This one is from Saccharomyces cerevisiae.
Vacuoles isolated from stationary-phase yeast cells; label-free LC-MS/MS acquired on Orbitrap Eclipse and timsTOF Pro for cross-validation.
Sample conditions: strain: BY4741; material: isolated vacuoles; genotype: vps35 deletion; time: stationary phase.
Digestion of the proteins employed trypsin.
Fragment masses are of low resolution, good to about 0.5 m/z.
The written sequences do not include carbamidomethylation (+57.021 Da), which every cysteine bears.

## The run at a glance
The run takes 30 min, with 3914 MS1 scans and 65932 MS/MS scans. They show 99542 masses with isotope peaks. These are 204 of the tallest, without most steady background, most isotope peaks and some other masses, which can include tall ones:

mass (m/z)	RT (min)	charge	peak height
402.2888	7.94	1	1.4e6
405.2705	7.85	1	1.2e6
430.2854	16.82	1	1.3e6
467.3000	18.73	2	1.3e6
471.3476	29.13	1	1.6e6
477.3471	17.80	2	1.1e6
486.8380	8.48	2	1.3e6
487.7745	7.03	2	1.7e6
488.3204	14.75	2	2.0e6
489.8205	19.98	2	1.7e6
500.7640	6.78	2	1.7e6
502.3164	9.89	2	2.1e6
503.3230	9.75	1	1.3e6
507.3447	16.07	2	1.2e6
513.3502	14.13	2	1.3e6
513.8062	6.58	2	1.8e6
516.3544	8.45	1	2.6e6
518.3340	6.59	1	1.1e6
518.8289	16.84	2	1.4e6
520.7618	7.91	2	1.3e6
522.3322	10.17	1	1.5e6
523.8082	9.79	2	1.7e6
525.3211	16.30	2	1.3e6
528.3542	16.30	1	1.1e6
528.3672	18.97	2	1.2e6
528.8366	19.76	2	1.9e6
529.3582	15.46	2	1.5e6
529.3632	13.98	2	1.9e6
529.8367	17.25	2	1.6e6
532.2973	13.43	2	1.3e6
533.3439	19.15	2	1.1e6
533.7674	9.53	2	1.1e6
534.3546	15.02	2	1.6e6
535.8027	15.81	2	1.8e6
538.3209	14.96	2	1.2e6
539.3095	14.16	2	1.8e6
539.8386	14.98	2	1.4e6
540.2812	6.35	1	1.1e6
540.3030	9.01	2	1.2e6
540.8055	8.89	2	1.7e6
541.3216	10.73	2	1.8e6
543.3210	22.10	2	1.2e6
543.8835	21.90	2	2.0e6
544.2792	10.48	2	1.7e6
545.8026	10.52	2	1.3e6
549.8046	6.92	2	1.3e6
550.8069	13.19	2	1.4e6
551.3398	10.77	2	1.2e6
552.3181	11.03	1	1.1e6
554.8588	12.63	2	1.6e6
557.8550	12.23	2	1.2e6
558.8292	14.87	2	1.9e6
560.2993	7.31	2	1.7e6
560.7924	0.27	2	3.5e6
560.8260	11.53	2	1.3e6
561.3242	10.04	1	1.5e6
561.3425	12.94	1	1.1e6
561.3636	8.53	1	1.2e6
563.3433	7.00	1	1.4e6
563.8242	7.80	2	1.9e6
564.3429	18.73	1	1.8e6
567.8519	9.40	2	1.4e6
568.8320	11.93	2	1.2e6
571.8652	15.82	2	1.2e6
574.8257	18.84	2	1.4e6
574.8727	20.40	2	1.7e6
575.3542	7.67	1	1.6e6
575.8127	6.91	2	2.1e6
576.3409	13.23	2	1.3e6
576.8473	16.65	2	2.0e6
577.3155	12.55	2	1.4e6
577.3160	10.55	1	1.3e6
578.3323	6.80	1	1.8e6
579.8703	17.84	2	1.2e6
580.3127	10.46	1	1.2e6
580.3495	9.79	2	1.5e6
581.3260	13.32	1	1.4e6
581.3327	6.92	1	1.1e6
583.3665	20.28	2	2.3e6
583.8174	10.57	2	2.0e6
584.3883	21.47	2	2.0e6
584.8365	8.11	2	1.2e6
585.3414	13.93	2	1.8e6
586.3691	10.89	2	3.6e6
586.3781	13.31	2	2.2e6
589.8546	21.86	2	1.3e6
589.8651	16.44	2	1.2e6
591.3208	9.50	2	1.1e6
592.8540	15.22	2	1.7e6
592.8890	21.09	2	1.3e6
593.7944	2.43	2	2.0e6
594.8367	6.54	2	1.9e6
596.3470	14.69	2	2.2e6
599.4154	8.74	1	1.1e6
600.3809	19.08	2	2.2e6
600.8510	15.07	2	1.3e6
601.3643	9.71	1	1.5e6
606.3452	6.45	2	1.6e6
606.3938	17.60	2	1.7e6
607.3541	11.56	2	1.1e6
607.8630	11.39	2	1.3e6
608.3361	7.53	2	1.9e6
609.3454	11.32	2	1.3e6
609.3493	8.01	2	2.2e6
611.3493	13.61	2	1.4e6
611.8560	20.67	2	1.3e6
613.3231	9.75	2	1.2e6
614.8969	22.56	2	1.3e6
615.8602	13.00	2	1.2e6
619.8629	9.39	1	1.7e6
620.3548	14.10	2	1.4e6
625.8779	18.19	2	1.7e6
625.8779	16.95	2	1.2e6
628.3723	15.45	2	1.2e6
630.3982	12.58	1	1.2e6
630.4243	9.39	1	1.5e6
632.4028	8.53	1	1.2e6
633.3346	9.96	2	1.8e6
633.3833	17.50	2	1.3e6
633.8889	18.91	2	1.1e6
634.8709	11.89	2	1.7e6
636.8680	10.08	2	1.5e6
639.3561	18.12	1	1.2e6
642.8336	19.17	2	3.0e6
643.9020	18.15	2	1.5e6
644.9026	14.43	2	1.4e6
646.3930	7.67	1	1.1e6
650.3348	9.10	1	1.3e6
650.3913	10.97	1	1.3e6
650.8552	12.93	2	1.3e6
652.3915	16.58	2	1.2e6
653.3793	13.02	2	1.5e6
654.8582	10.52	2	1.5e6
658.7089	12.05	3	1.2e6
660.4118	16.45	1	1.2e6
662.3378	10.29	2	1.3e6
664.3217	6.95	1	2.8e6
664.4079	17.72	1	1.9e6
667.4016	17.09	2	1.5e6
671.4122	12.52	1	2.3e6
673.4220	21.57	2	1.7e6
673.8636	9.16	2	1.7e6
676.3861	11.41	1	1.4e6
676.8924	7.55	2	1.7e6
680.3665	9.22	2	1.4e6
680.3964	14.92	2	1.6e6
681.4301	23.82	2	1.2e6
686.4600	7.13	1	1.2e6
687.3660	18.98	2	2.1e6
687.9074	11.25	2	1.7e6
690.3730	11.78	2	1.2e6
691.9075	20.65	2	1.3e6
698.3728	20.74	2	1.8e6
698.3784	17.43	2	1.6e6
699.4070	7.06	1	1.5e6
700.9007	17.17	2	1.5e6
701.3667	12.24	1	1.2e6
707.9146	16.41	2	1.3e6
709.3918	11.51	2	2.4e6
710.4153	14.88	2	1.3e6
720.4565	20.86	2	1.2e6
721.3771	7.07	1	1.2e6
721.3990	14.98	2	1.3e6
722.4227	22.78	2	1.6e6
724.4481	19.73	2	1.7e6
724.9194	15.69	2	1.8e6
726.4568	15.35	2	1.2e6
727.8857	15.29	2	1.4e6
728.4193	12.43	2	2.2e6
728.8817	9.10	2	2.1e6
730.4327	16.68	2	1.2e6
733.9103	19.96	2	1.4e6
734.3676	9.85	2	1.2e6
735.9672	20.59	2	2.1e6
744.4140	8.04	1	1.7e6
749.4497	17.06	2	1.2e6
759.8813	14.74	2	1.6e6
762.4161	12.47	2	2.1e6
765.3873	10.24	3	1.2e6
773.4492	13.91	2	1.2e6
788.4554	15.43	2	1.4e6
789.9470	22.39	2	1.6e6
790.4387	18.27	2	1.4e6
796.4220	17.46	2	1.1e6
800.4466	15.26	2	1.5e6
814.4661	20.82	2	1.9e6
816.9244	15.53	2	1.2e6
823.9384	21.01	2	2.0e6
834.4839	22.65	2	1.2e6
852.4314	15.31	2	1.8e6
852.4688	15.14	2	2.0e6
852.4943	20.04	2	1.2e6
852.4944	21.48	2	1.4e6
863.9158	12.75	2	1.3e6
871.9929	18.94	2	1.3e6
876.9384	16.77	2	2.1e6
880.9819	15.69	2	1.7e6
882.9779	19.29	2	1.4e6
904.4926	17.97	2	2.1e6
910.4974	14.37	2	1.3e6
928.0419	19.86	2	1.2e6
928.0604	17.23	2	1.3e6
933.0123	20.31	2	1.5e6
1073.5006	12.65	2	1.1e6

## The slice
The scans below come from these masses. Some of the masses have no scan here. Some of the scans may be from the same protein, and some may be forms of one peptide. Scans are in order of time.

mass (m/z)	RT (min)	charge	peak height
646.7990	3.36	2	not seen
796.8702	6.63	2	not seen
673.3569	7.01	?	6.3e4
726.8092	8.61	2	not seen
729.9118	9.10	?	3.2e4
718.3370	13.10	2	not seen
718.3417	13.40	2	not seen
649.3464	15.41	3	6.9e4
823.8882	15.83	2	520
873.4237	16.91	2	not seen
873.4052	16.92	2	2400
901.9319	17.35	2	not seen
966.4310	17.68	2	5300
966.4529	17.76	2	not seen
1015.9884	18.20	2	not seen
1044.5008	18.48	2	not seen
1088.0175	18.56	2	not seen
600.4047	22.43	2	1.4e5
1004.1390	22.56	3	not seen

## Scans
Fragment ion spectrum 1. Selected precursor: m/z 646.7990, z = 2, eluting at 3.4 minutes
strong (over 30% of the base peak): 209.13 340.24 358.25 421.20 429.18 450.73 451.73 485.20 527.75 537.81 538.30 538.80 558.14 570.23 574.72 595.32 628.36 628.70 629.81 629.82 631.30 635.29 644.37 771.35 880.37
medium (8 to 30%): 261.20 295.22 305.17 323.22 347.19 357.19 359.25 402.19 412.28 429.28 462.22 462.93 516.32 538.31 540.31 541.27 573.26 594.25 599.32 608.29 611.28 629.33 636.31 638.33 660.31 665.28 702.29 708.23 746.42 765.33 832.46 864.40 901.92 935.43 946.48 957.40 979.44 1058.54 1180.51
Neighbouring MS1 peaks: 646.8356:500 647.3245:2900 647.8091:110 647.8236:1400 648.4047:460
Leading candidate: SMQNSTQSAPNK
Conf.: secure
Other contenders: nothing close
Fragment matches:
* 261.20 = y2+
* 340.24 = y3-H2O+
* 347.19 = b3+
* 358.25 = y3+
* 359.25 = y3+ iso1
* 412.28 = y4-NH3+
* 429.18 = y4+
* 516.32 = y5+
* 537.81 = y10++
* 631.30 = b6-H2O+
* 644.37 = y6+
* 832.46 = y8+
* 864.40 = b8+
* 935.43 = b9+
* 946.48 = y9+

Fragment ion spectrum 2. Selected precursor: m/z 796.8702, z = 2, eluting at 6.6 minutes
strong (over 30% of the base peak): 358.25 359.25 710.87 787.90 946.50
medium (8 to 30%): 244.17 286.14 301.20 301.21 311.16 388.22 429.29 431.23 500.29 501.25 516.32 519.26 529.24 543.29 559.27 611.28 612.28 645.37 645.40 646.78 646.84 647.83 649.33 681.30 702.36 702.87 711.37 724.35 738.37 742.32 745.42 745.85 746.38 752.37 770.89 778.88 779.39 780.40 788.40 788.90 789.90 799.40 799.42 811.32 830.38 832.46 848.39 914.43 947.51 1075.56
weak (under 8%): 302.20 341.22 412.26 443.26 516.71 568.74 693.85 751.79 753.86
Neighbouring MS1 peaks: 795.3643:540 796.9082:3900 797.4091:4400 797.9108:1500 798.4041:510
Relative to scan 1, the neutral mass is about 300.14 Da heavier. Recurring here: that scan's y3+, y4+, y5+, y8+ and y9+.
Leading candidate: TAQSMQNSTQSAPNK
Conf.: secure
Other contenders: nothing close
Fragment matches:
* 244.17 = y2-NH3+
* 301.21 = b3+
* 341.22 = y3-NH3+
* 358.25 = y3+
* 359.25 = y3+ iso1
* 388.22 = b4+
* 412.26 = y4-NH3+
* 429.29 = y4+
* 501.25 = b5-H2O+
* 516.32 = y5+
* 519.26 = b5+
* 646.84 = y12++
* 710.87 = y13++
* 745.42 = y7+
* 746.38 = y14++
* 787.90 = prec-H2O++
* 830.38 = b8-H2O+
* 832.46 = y8+
* 848.39 = b8+
* 946.50 = y9+
* 947.51 = y9+ iso1

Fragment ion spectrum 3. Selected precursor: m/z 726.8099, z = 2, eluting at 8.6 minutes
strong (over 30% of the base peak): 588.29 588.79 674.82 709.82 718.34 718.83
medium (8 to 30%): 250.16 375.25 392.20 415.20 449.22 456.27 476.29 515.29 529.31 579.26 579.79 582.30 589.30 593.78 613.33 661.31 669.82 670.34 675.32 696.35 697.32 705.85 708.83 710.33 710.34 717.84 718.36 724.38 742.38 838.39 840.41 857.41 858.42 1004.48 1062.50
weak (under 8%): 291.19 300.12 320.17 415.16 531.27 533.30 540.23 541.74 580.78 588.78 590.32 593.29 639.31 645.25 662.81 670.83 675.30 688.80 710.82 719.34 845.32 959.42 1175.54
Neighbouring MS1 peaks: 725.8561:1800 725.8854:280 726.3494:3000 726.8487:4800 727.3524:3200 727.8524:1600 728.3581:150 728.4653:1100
Leading candidate: NYNGFDEHTEAR
Conf.: secure
Other contenders: nothing close
Fragment matches:
* 250.16 = a2+
* 375.25 = y3+
* 392.20 = b3+
* 449.22 = b4+
* 476.29 = y4+
* 579.26 = b5-NH3+
* 588.29 = y10++
* 613.33 = y5+
* 669.82 = y11++
* 717.84 = prec-H2O++
* 724.38 = y6-H2O+
* 742.38 = y6+
* 840.41 = b7+ or y7-NH3+
* 857.41 = y7+
* 959.42 = b8-H2O+
* 1004.48 = y8+
* 1175.54 = y10+

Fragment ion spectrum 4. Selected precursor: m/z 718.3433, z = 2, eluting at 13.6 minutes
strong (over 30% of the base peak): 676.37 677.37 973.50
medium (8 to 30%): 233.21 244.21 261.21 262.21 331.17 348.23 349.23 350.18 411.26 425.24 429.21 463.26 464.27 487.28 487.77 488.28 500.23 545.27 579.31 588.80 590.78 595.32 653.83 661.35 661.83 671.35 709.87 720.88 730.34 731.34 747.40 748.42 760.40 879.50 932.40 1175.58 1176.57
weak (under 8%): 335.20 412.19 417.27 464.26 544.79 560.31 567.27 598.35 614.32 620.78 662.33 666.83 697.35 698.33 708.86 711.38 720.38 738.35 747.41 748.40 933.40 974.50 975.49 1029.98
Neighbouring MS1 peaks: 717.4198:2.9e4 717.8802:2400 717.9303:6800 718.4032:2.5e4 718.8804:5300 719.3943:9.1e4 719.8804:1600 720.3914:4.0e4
Leading candidate: IFSDPEAPGYDPK
Conf.: probable
Other contenders: nothing close
Fragment matches:
* 233.21 = a2+
* 244.21 = y2+
* 261.21 = b2+
* 348.23 = b3+
* 463.26 = b4+
* 464.26 = b4+ iso1
* 487.28 = y9++
* 544.79 = y10++
* 560.31 = b5+
* 579.31 = y5+
* 661.35 = a6+
* 661.83 = y12++
* 671.35 = b6-H2O+
* 676.37 = y6+
* 677.37 = y6+ iso1
* 730.34 = y7-NH3+
* 731.34 = y7-NH3+ iso1
* 747.40 = y7+
* 760.40 = b7+
* 973.50 = y9+
* 974.50 = y9+ iso1
* 1175.58 = y11+

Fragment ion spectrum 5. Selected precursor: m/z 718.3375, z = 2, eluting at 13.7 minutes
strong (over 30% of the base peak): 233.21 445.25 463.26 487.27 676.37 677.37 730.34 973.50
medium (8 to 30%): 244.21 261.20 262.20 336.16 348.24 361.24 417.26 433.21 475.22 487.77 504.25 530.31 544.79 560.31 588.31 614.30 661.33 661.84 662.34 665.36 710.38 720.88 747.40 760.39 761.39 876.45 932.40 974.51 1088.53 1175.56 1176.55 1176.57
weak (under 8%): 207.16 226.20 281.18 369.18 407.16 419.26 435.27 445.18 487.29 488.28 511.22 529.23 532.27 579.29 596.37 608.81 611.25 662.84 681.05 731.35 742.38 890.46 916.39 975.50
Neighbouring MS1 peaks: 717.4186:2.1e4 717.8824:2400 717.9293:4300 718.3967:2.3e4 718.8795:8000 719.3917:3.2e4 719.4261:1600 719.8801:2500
Same precursor as scan 4 and at about the same time. Shared peaks include that scan's y5+, y6+, y7+, y9+, y9++, y10++, y11+ and y12++.
Leading candidate: IFSDPEAPGYDPK
Conf.: secure
Other contenders: nothing close
Fragment matches:
* 226.20 = y2-H2O+
* 233.21 = a2+
* 244.21 = y2+
* 261.20 = b2+
* 348.24 = b3+
* 435.27 = a4+
* 445.25 = b4-H2O+
* 463.26 = b4+
* 487.27 = y9++
* 504.25 = y4-H2O+
* 532.27 = a5+
* 544.79 = y10++
* 560.31 = b5+
* 579.29 = y5+
* 588.31 = y11++
* 661.33 = a6+
* 661.84 = y12++
* 676.37 = y6+
* 677.37 = y6+ iso1
* 730.34 = y7-NH3+
* 731.35 = y7-NH3+ iso1
* 742.38 = b7-H2O+
* 747.40 = y7+
* 760.39 = b7+
* 876.45 = y8+
* 973.50 = y9+
* 974.51 = y9+ iso1
* 1088.53 = y10+
* 1175.56 = y11+
* 1176.55 = y11+ iso1

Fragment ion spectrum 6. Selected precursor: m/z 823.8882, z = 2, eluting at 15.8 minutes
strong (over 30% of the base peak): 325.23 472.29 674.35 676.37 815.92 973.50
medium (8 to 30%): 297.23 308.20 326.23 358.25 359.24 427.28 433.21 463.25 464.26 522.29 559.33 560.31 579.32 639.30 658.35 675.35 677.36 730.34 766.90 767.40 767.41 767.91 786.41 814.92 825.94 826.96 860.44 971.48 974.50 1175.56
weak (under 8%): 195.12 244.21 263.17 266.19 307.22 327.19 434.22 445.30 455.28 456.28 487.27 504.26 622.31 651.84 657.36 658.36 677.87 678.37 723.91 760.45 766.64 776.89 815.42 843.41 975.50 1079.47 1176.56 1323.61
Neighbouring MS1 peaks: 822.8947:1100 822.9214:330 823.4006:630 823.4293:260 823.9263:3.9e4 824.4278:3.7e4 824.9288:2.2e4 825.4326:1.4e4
Relative to scan 4, the neutral mass is about 211.09 Da heavier. Recurring here: that scan's y2+, y5+, y6+, y9+, y9++ and y11+. Moved by the same mass, divided by the ion's charge: that scan's b2+ to 472.29 (b4+ here), b3+ to 559.33 (b5+ here), b4+ to 674.35 (b6+ here), b7+ to 971.48 (b9+ here), y12++ to 766.90 (y14++ here).
Leading candidate: NPIFSDPEAPGYDPK
Conf.: secure
Other contenders: nothing close
Fragment matches:
* 195.12 = b2-NH3+
* 244.21 = y2+
* 297.23 = a3+
* 307.22 = b3-H2O+
* 308.20 = b3-NH3+
* 325.23 = b3+
* 359.24 = y3+
* 455.28 = b4-NH3+
* 472.29 = b4+
* 487.27 = y9++
* 504.26 = y4-H2O+
* 522.29 = y4+
* 559.33 = b5+
* 579.32 = y5+
* 657.36 = b6-NH3+
* 658.35 = y6-H2O+
* 674.35 = b6+
* 675.35 = b6+ iso1
* 676.37 = y6+
* 677.36 = y6+ iso1
* 730.34 = y7-NH3+
* 766.90 = y14++
* 814.92 = prec-H2O++
* 971.48 = b9+
* 973.50 = y9+
* 974.50 = y9+ iso1
* 1175.56 = y11+
* 1176.56 = y11+ iso1

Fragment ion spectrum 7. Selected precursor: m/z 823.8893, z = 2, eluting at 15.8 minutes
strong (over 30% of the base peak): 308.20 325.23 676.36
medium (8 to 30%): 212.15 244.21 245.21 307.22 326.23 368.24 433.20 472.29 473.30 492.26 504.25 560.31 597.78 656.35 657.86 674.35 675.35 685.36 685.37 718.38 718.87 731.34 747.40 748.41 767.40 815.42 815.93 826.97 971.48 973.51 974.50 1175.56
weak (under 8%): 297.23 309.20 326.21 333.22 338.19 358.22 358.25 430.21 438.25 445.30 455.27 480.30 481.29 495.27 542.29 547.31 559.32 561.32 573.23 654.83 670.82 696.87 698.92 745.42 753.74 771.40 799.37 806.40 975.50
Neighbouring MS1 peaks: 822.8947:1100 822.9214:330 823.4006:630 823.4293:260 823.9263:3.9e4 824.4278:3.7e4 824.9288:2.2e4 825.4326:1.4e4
The same precursor as scan 6 and at about the same time. Shared peaks include that scan's b4+, b5+, b6+, b9+, y2+, y6+, y9+ and y11+.
Leading candidate: NPIFSDPEAPGYDPK
Conf.: secure
Other contenders: nothing close
Fragment matches:
* 212.15 = b2+
* 244.21 = y2+
* 297.23 = a3+
* 307.22 = b3-H2O+
* 308.20 = b3-NH3+
* 325.23 = b3+
* 455.27 = b4-NH3+
* 472.29 = b4+
* 504.25 = y4-H2O+
* 542.29 = b5-NH3+
* 559.32 = b5+
* 656.35 = b6-H2O+
* 674.35 = b6+
* 676.36 = y6+
* 718.38 = y13++
* 747.40 = y7+
* 771.40 = b7+
* 971.48 = b9+
* 973.51 = y9+
* 974.50 = y9+ iso1
* 1175.56 = y11+

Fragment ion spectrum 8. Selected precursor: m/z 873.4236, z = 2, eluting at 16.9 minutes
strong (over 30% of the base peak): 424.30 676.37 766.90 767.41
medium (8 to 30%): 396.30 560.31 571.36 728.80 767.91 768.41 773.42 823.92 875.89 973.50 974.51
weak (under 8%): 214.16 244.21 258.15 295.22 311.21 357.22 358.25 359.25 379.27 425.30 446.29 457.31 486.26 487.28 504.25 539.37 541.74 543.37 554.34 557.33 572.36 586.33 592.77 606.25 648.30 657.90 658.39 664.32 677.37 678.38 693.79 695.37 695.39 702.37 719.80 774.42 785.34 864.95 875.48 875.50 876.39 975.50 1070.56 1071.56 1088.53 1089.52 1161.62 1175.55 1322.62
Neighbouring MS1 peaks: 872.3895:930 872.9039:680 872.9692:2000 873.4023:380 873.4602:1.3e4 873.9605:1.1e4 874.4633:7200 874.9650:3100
Relative to scan 7, this peptide measures about 99.07 Da heavier. Recurring here: that scan's y2+, y6+, y9+ and y11+. Moved by the same mass: scan 7's b2+ to 311.21 (b3+ here), b3+ to 424.30 (b4+ here), b4+ to 571.36 (b5+ here), b6+ to 773.42 (b7+ here).
Leading candidate: VNPIFSDPEAPGYDPK
Conf.: secure
Other contenders: nothing close
Fragment matches:
* 214.16 = b2+
* 244.21 = y2+
* 311.21 = b3+
* 359.25 = y3+
* 396.30 = a4+
* 424.30 = b4+
* 425.30 = b4+ iso1
* 487.28 = y9++
* 504.25 = y4-H2O+
* 543.37 = a5+
* 554.34 = b5-NH3+
* 571.36 = b5+
* 572.36 = b5+ iso1
* 676.37 = y6+
* 677.37 = y6+ iso1
* 766.90 = y14++
* 773.42 = b7+
* 774.42 = b7+ iso1
* 823.92 = y15++
* 876.39 = y8+
* 973.50 = y9+
* 974.51 = y9+ iso1
* 1071.56 = y10-NH3+
* 1088.53 = y10+
* 1089.52 = y10+ iso1
* 1175.55 = y11+
* 1322.62 = y12+

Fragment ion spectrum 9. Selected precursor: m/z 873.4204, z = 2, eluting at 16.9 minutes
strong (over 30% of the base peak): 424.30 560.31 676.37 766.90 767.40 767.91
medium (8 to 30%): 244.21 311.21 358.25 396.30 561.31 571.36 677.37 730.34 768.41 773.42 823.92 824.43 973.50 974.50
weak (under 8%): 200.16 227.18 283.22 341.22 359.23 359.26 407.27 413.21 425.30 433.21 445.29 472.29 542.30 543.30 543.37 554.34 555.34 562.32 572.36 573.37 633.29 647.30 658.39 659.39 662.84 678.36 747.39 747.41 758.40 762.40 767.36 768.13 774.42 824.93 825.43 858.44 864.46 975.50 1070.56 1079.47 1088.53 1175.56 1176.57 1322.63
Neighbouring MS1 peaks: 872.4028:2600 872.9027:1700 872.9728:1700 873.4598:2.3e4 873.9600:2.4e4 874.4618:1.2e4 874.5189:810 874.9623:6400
The same precursor as scan 8 and at about the same time. The peaks in common include scan 8's y3+, y6+, y9+, y10+, y11+, y12+, y14++ and y15++.
Leading candidate: VNPIFSDPEAPGYDPK
Conf.: secure
Other contenders: nothing close
Fragment matches:
* 227.18 = y2-NH3+
* 244.21 = y2+
* 283.22 = a3+
* 311.21 = b3+
* 341.22 = y3-H2O+
* 359.23 = y3+
* 396.30 = a4+
* 407.27 = b4-NH3+
* 424.30 = b4+
* 425.30 = b4+ iso1
* 554.34 = b5-NH3+
* 571.36 = b5+
* 572.36 = b5+ iso1
* 676.37 = y6+
* 677.37 = y6+ iso1
* 730.34 = y7-NH3+
* 747.41 = y7+
* 766.90 = y14++
* 773.42 = b7+
* 774.42 = b7+ iso1
* 823.92 = y15++
* 858.44 = y8-H2O+
* 864.46 = prec-H2O++
* 973.50 = y9+
* 974.50 = y9+ iso1
* 1088.53 = y10+
* 1175.56 = y11+
* 1176.57 = y11+ iso1
* 1322.63 = y12+

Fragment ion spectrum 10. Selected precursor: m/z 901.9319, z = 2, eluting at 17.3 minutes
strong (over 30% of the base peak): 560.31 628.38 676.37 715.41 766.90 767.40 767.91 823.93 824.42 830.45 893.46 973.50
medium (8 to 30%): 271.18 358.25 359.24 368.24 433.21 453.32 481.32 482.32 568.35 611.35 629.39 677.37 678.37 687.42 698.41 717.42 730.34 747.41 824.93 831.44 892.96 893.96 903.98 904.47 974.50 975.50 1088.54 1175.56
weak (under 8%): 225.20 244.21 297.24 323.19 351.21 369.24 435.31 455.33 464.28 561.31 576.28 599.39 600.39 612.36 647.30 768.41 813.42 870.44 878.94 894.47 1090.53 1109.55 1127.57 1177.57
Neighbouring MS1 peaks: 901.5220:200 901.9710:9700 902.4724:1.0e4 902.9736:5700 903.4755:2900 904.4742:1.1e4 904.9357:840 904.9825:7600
Against scan 8, this peptide measures about 57.02 Da heavier. The peaks in common include scan 8's y2+, y3+, y6+, y9+, y10+, y11+, y14++ and y15++. Moved by the same mass: that scan's b2+ to 271.18 (b3+ here), b3+ to 368.24 (b4+ here), b4+ to 481.32 (b5+ here), b5+ to 628.38 (b6+ here), b7+ to 830.45 (b8+ here).
Leading candidate: GVNPIFSDPEAPGYDPK
Conf.: secure
Other contenders: nothing close
Fragment matches:
* 244.21 = y2+
* 271.18 = b3+
* 351.21 = b4-NH3+
* 359.24 = y3+
* 368.24 = b4+
* 453.32 = a5+
* 464.28 = b5-NH3+
* 481.32 = b5+
* 600.39 = a6+
* 611.35 = b6-NH3+
* 628.38 = b6+
* 629.39 = b6+ iso1
* 676.37 = y6+
* 677.37 = y6+ iso1
* 687.42 = a7+
* 698.41 = b7-NH3+
* 715.41 = b7+
* 730.34 = y7-NH3+
* 747.41 = y7+
* 766.90 = y14++
* 813.42 = b8-NH3+
* 823.93 = y15++
* 830.45 = b8+
* 892.96 = prec-H2O++
* 973.50 = y9+
* 974.50 = y9+ iso1
* 1088.54 = y10+
* 1109.55 = b11-H2O+
* 1127.57 = b11+
* 1175.56 = y11+

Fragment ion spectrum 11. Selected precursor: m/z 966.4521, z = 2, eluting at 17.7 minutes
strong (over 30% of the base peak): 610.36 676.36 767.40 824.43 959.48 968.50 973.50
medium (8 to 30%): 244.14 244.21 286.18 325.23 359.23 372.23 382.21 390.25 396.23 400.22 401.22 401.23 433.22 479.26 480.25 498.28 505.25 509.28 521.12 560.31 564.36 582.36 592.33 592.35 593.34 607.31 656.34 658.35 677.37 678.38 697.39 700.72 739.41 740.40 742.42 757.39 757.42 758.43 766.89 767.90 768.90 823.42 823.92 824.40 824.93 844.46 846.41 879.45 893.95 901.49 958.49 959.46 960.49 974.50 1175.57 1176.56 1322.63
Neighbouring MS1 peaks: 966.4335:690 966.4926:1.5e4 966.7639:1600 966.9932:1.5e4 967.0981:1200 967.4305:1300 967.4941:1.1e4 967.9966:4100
Against scan 10, this peptide measures about 129.04 Da heavier. Shared peaks include scan 10's y2+, y3+, y6+, y9+, y11+, y14++ and y15++. Shifted by that mass: that scan's b3+ to 400.22 (b4+ here), b5+ to 610.36 (b6+ here), b6+ to 757.42 (b7+ here), b7+ to 844.46 (b8+ here), b8+ to 959.48 (b9+ here).
Leading candidate: EGVNPIFSDPEAPGYDPK
Conf.: secure
Other contenders: nothing close
Fragment matches:
* 244.14 = y2+
* 286.18 = b3+
* 359.23 = y3+
* 372.23 = a4+
* 382.21 = b4-H2O+
* 400.22 = b4+
* 479.26 = b5-H2O+
* 505.25 = y4-NH3+
* 582.36 = a6+
* 592.33 = b6-H2O+
* 593.34 = b6-NH3+
* 610.36 = b6+
* 658.35 = y6-H2O+
* 676.36 = y6+
* 677.37 = y6+ iso1
* 739.41 = b7-H2O+
* 740.40 = b7-NH3+
* 757.42 = b7+
* 766.89 = y14++
* 823.92 = y15++
* 844.46 = b8+
* 959.48 = b9+
* 960.49 = b9+ iso1
* 973.50 = y9+
* 974.50 = y9+ iso1
* 1175.57 = y11+
* 1176.56 = y11+ iso1
* 1322.63 = y12+

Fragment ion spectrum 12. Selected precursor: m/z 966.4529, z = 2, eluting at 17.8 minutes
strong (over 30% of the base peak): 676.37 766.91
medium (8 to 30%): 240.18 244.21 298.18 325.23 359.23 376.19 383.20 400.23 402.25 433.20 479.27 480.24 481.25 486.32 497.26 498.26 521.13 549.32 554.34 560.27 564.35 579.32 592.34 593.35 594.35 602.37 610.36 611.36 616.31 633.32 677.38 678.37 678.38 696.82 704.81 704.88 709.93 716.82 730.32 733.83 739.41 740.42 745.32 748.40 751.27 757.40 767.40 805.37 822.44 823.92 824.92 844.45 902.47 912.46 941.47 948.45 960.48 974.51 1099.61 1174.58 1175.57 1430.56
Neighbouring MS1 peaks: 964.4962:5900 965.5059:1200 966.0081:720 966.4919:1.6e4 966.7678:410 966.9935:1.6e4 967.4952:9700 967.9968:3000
The same precursor as scan 11 and at about the same time. Shared peaks include that scan's b7+, b8+, y2+, y3+, y6+, y11+, y14++ and y15++.
Leading candidate: EGVNPIFSDPEAPGYDPK
Conf.: secure
Other contenders: nothing close
Fragment matches:
* 244.21 = y2+
* 359.23 = y3+
* 383.20 = b4-NH3+
* 400.23 = b4+
* 479.27 = b5-H2O+
* 480.24 = b5-NH3+
* 497.26 = b5+
* 579.32 = y5+
* 592.34 = b6-H2O+
* 593.35 = b6-NH3+
* 610.36 = b6+
* 676.37 = y6+
* 677.38 = y6+ iso1
* 739.41 = b7-H2O+
* 757.40 = b7+
* 766.91 = y14++
* 823.92 = y15++
* 844.45 = b8+
* 941.47 = b9-H2O+
* 1175.57 = y11+

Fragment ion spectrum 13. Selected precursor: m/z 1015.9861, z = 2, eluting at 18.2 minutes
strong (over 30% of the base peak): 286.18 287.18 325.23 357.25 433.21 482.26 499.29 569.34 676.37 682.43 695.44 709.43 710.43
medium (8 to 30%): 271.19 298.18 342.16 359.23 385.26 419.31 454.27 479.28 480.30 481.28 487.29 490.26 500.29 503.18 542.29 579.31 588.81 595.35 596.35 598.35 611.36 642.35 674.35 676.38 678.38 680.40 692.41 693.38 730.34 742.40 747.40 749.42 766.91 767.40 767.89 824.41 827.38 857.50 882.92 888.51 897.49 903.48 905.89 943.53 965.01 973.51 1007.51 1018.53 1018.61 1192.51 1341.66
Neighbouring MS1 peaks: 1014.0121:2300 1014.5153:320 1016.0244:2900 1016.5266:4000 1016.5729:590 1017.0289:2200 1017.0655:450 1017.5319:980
Relative to scan 12, the neutral mass is about 99.07 Da heavier. Recurring here: scan 12's y3+, y6+ and y14++. Moved by the same mass: that scan's b4+ to 499.29 (b5+ here), b5+ to 596.35 (b6+ here), b6+ to 709.43 (b7+ here), b8+ to 943.53 (b9+ here).
Leading candidate: VEGVNPIFSDPEAPGYDPK
Conf.: secure
Other contenders: nothing close
Fragment matches:
* 286.18 = b3+
* 342.16 = y3-NH3+
* 357.25 = a4+
* 359.23 = y3+
* 385.26 = b4+
* 482.26 = b5-NH3+
* 487.29 = y9++
* 499.29 = b5+
* 500.29 = b5+ iso1
* 579.31 = y5+ or b6-NH3+
* 596.35 = b6+
* 676.37 = y6+
* 692.41 = b7-NH3+
* 709.43 = b7+
* 730.34 = y7-NH3+
* 747.40 = y7+
* 766.91 = y14++
* 943.53 = b9+
* 973.51 = y9+

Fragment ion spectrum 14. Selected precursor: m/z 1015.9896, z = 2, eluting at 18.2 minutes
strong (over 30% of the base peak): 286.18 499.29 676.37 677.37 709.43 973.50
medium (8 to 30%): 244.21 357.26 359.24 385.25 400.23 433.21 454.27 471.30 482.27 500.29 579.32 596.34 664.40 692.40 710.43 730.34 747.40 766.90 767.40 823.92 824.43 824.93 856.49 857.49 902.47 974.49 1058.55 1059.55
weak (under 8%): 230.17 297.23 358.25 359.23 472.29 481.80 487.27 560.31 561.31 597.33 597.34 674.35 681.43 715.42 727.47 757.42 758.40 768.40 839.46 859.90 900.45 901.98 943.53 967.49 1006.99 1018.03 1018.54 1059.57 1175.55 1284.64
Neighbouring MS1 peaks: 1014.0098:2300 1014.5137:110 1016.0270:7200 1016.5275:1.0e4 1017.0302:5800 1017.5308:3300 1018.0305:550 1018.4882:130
Same precursor as scan 13 and at about the same time. Shared peaks include scan 13's b7+, b9+, y3+, y6+, y7+, y9+, y9++ and y14++.
Leading candidate: VEGVNPIFSDPEAPGYDPK
Conf.: secure
Other contenders: nothing close
Fragment matches:
* 244.21 = y2+
* 286.18 = b3+
* 357.26 = a4+
* 359.24 = y3+
* 385.25 = b4+
* 471.30 = a5+
* 482.27 = b5-NH3+
* 487.27 = y9++
* 499.29 = b5+
* 500.29 = b5+ iso1
* 561.31 = y5-H2O+
* 579.32 = y5+ or b6-NH3+
* 596.34 = b6+
* 597.33 = b6+ iso1
* 676.37 = y6+
* 677.37 = y6+ iso1
* 681.43 = a7+
* 692.40 = b7-NH3+
* 709.43 = b7+
* 710.43 = b7+ iso1
* 730.34 = y7-NH3+
* 747.40 = y7+
* 766.90 = y14++
* 823.92 = y15++
* 839.46 = b8-NH3+
* 856.49 = b8+
* 857.49 = b8+ iso1
* 901.98 = y17++
* 943.53 = b9+
* 973.50 = y9+
* 974.49 = y9+ iso1
* 1006.99 = prec-H2O++
* 1058.55 = b10+
* 1059.55 = b10+ iso1
* 1175.55 = y11+
* 1284.64 = b12+

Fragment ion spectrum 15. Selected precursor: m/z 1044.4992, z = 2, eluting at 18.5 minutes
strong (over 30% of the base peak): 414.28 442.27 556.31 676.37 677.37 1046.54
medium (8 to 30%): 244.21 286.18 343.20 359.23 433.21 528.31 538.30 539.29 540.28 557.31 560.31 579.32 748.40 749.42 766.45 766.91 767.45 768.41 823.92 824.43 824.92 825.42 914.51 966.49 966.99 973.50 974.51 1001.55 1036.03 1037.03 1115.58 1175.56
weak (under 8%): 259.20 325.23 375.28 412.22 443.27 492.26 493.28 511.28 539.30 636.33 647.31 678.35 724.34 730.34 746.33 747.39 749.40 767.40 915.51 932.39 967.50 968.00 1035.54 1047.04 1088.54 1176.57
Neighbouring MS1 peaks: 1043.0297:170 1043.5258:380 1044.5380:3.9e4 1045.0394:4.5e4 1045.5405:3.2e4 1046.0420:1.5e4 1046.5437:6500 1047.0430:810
Compared with scan 14, the neutral mass is about 57.02 Da heavier. Recurring here: scan 14's y2+, y3+, y6+, y7+, y9+, y11+, y14++ and y15++. Shifted by that mass: scan 14's b3+ to 343.20 (b4+ here), b4+ to 442.27 (b5+ here), b5+ to 556.31 (b6+ here), b7+ to 766.45 (b8+ here), b10+ to 1115.58 (b11+ here).
Leading candidate: GVEGVNPIFSDPEAPGYDPK
Conf.: secure
Other contenders: nothing close
Fragment matches:
* 244.21 = y2+
* 286.18 = b3+
* 325.23 = b4-H2O+
* 343.20 = b4+
* 359.23 = y3+
* 414.28 = a5+
* 442.27 = b5+
* 443.27 = b5+ iso1
* 528.31 = a6+
* 538.30 = b6-H2O+
* 539.29 = b6-NH3+
* 556.31 = b6+
* 557.31 = b6+ iso1
* 579.32 = y5+
* 636.33 = b7-NH3+
* 676.37 = y6+
* 677.37 = y6+ iso1
* 730.34 = y7-NH3+
* 747.39 = y7+
* 748.40 = b8-H2O+
* 749.42 = b8-NH3+
* 766.45 = b8+
* 766.91 = y14++
* 823.92 = y15++
* 966.49 = y18++
* 973.50 = y9+
* 974.51 = y9+ iso1
* 1035.54 = prec-H2O++
* 1088.54 = y10+
* 1115.58 = b11+
* 1175.56 = y11+
* 1176.57 = y11+ iso1

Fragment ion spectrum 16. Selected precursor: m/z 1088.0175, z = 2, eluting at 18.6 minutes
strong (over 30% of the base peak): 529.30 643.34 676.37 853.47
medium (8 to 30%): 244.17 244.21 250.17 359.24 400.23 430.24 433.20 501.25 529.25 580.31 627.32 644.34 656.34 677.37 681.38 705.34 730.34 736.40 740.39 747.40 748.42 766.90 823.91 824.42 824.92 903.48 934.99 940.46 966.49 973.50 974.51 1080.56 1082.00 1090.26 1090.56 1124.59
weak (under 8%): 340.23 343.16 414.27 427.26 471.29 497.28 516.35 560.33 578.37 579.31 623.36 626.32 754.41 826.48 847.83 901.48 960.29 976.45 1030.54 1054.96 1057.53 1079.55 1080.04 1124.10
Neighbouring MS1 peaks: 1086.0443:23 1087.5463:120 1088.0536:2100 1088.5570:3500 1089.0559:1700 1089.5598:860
Relative to scan 15, the neutral mass is about 87.04 Da heavier. The peaks in common include scan 15's y3+, y6+, y7+, y9+, y14++, y15++ and y18++. Moved by the same mass: that scan's b4+ to 430.24 (b5+ here), b5+ to 529.30 (b6+ here), b6+ to 643.34 (b7+ here), b8+ to 853.47 (b9+ here).
Leading candidate: SGVEGVNPIFSDPEAPGYDPK
Conf.: secure
Other contenders: nothing close
Fragment matches:
* 244.17 = b3+ or y2+
* 359.24 = y3+
* 430.24 = b5+
* 501.25 = a6+
* 529.30 = b6+
* 626.32 = b7-NH3+
* 643.34 = b7+
* 644.34 = b7+ iso1
* 676.37 = y6+
* 677.37 = y6+ iso1
* 730.34 = y7-NH3+
* 740.39 = b8+
* 747.40 = y7+
* 748.42 = y7+ iso1
* 766.90 = y14++
* 823.91 = y15++
* 853.47 = b9+
* 966.49 = y18++
* 973.50 = y9+
* 974.51 = y9+ iso1

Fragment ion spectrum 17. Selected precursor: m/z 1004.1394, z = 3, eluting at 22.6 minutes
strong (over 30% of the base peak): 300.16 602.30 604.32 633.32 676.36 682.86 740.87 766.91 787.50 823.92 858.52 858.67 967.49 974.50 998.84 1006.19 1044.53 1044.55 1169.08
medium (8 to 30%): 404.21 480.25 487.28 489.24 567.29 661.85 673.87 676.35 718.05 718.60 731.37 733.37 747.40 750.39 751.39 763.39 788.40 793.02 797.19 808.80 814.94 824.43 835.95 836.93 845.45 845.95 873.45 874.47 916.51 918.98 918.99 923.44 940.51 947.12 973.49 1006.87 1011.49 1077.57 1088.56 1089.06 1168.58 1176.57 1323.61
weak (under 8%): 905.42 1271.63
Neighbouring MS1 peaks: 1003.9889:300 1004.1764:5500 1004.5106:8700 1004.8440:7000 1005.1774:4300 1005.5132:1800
Against scan 16, this peptide measures about 835.38 Da heavier. Recurring here: that scan's y6+, y7+, y9+, y14++ and y15++.
Leading candidate: SDAQSIFSSGVEGVNPIFSDPEAPGYDPK
Conf.: probable
Other contenders: nothing close
Fragment matches:
* 487.28 = y9++
* 489.24 = b5+
* 602.30 = b6+
* 661.85 = y12++
* 673.87 = b14-H2O++
* 676.36 = y6+
* 682.86 = b14++
* 718.60 = y13++
* 747.40 = y7+
* 766.91 = y14++
* 823.92 = y15++
* 835.95 = b17-H2O++
* 873.45 = y16++
* 905.42 = b9-H2O+
* 923.44 = b9+
* 973.49 = y9+
* 1044.53 = y20++
* 1088.56 = y10+

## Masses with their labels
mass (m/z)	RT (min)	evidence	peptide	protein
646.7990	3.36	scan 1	SMQNSTQSAPNK	PDR5
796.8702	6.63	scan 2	TAQSMQNSTQSAPNK	PDR5
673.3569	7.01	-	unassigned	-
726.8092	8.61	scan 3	NYNGFDEHTEAR	PDR5
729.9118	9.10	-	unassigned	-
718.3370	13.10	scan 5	IFSDPEAPGYDPK	PDR5
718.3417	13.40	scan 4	IFSDPEAPGYDPK	PDR5
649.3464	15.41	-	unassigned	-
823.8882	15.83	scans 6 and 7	NPIFSDPEAPGYDPK	PDR5
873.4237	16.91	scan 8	VNPIFSDPEAPGYDPK	PDR5
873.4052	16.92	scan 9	VNPIFSDPEAPGYDPK	PDR5
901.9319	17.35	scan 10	GVNPIFSDPEAPGYDPK	PDR5
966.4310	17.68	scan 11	EGVNPIFSDPEAPGYDPK	PDR5
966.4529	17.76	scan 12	EGVNPIFSDPEAPGYDPK	PDR5
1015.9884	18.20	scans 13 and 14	VEGVNPIFSDPEAPGYDPK	PDR5
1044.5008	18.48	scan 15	GVEGVNPIFSDPEAPGYDPK	PDR5
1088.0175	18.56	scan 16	SGVEGVNPIFSDPEAPGYDPK	PDR5
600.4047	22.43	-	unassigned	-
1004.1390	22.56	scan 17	SDAQSIFSSGVEGVNPIFSDPEAPGYDPK	PDR5

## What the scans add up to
- Scans 1, 2, 3, 4, 5, 6, 7, 8, 9, 10, 11, 12, 13, 14, 15, 16 and 17: 12 peptides of Pleiotropic ABC efflux transporter of multiple drugs (PDR5, P33302). These scans cover residues 31-42 and 51-94 of its 1511 residues.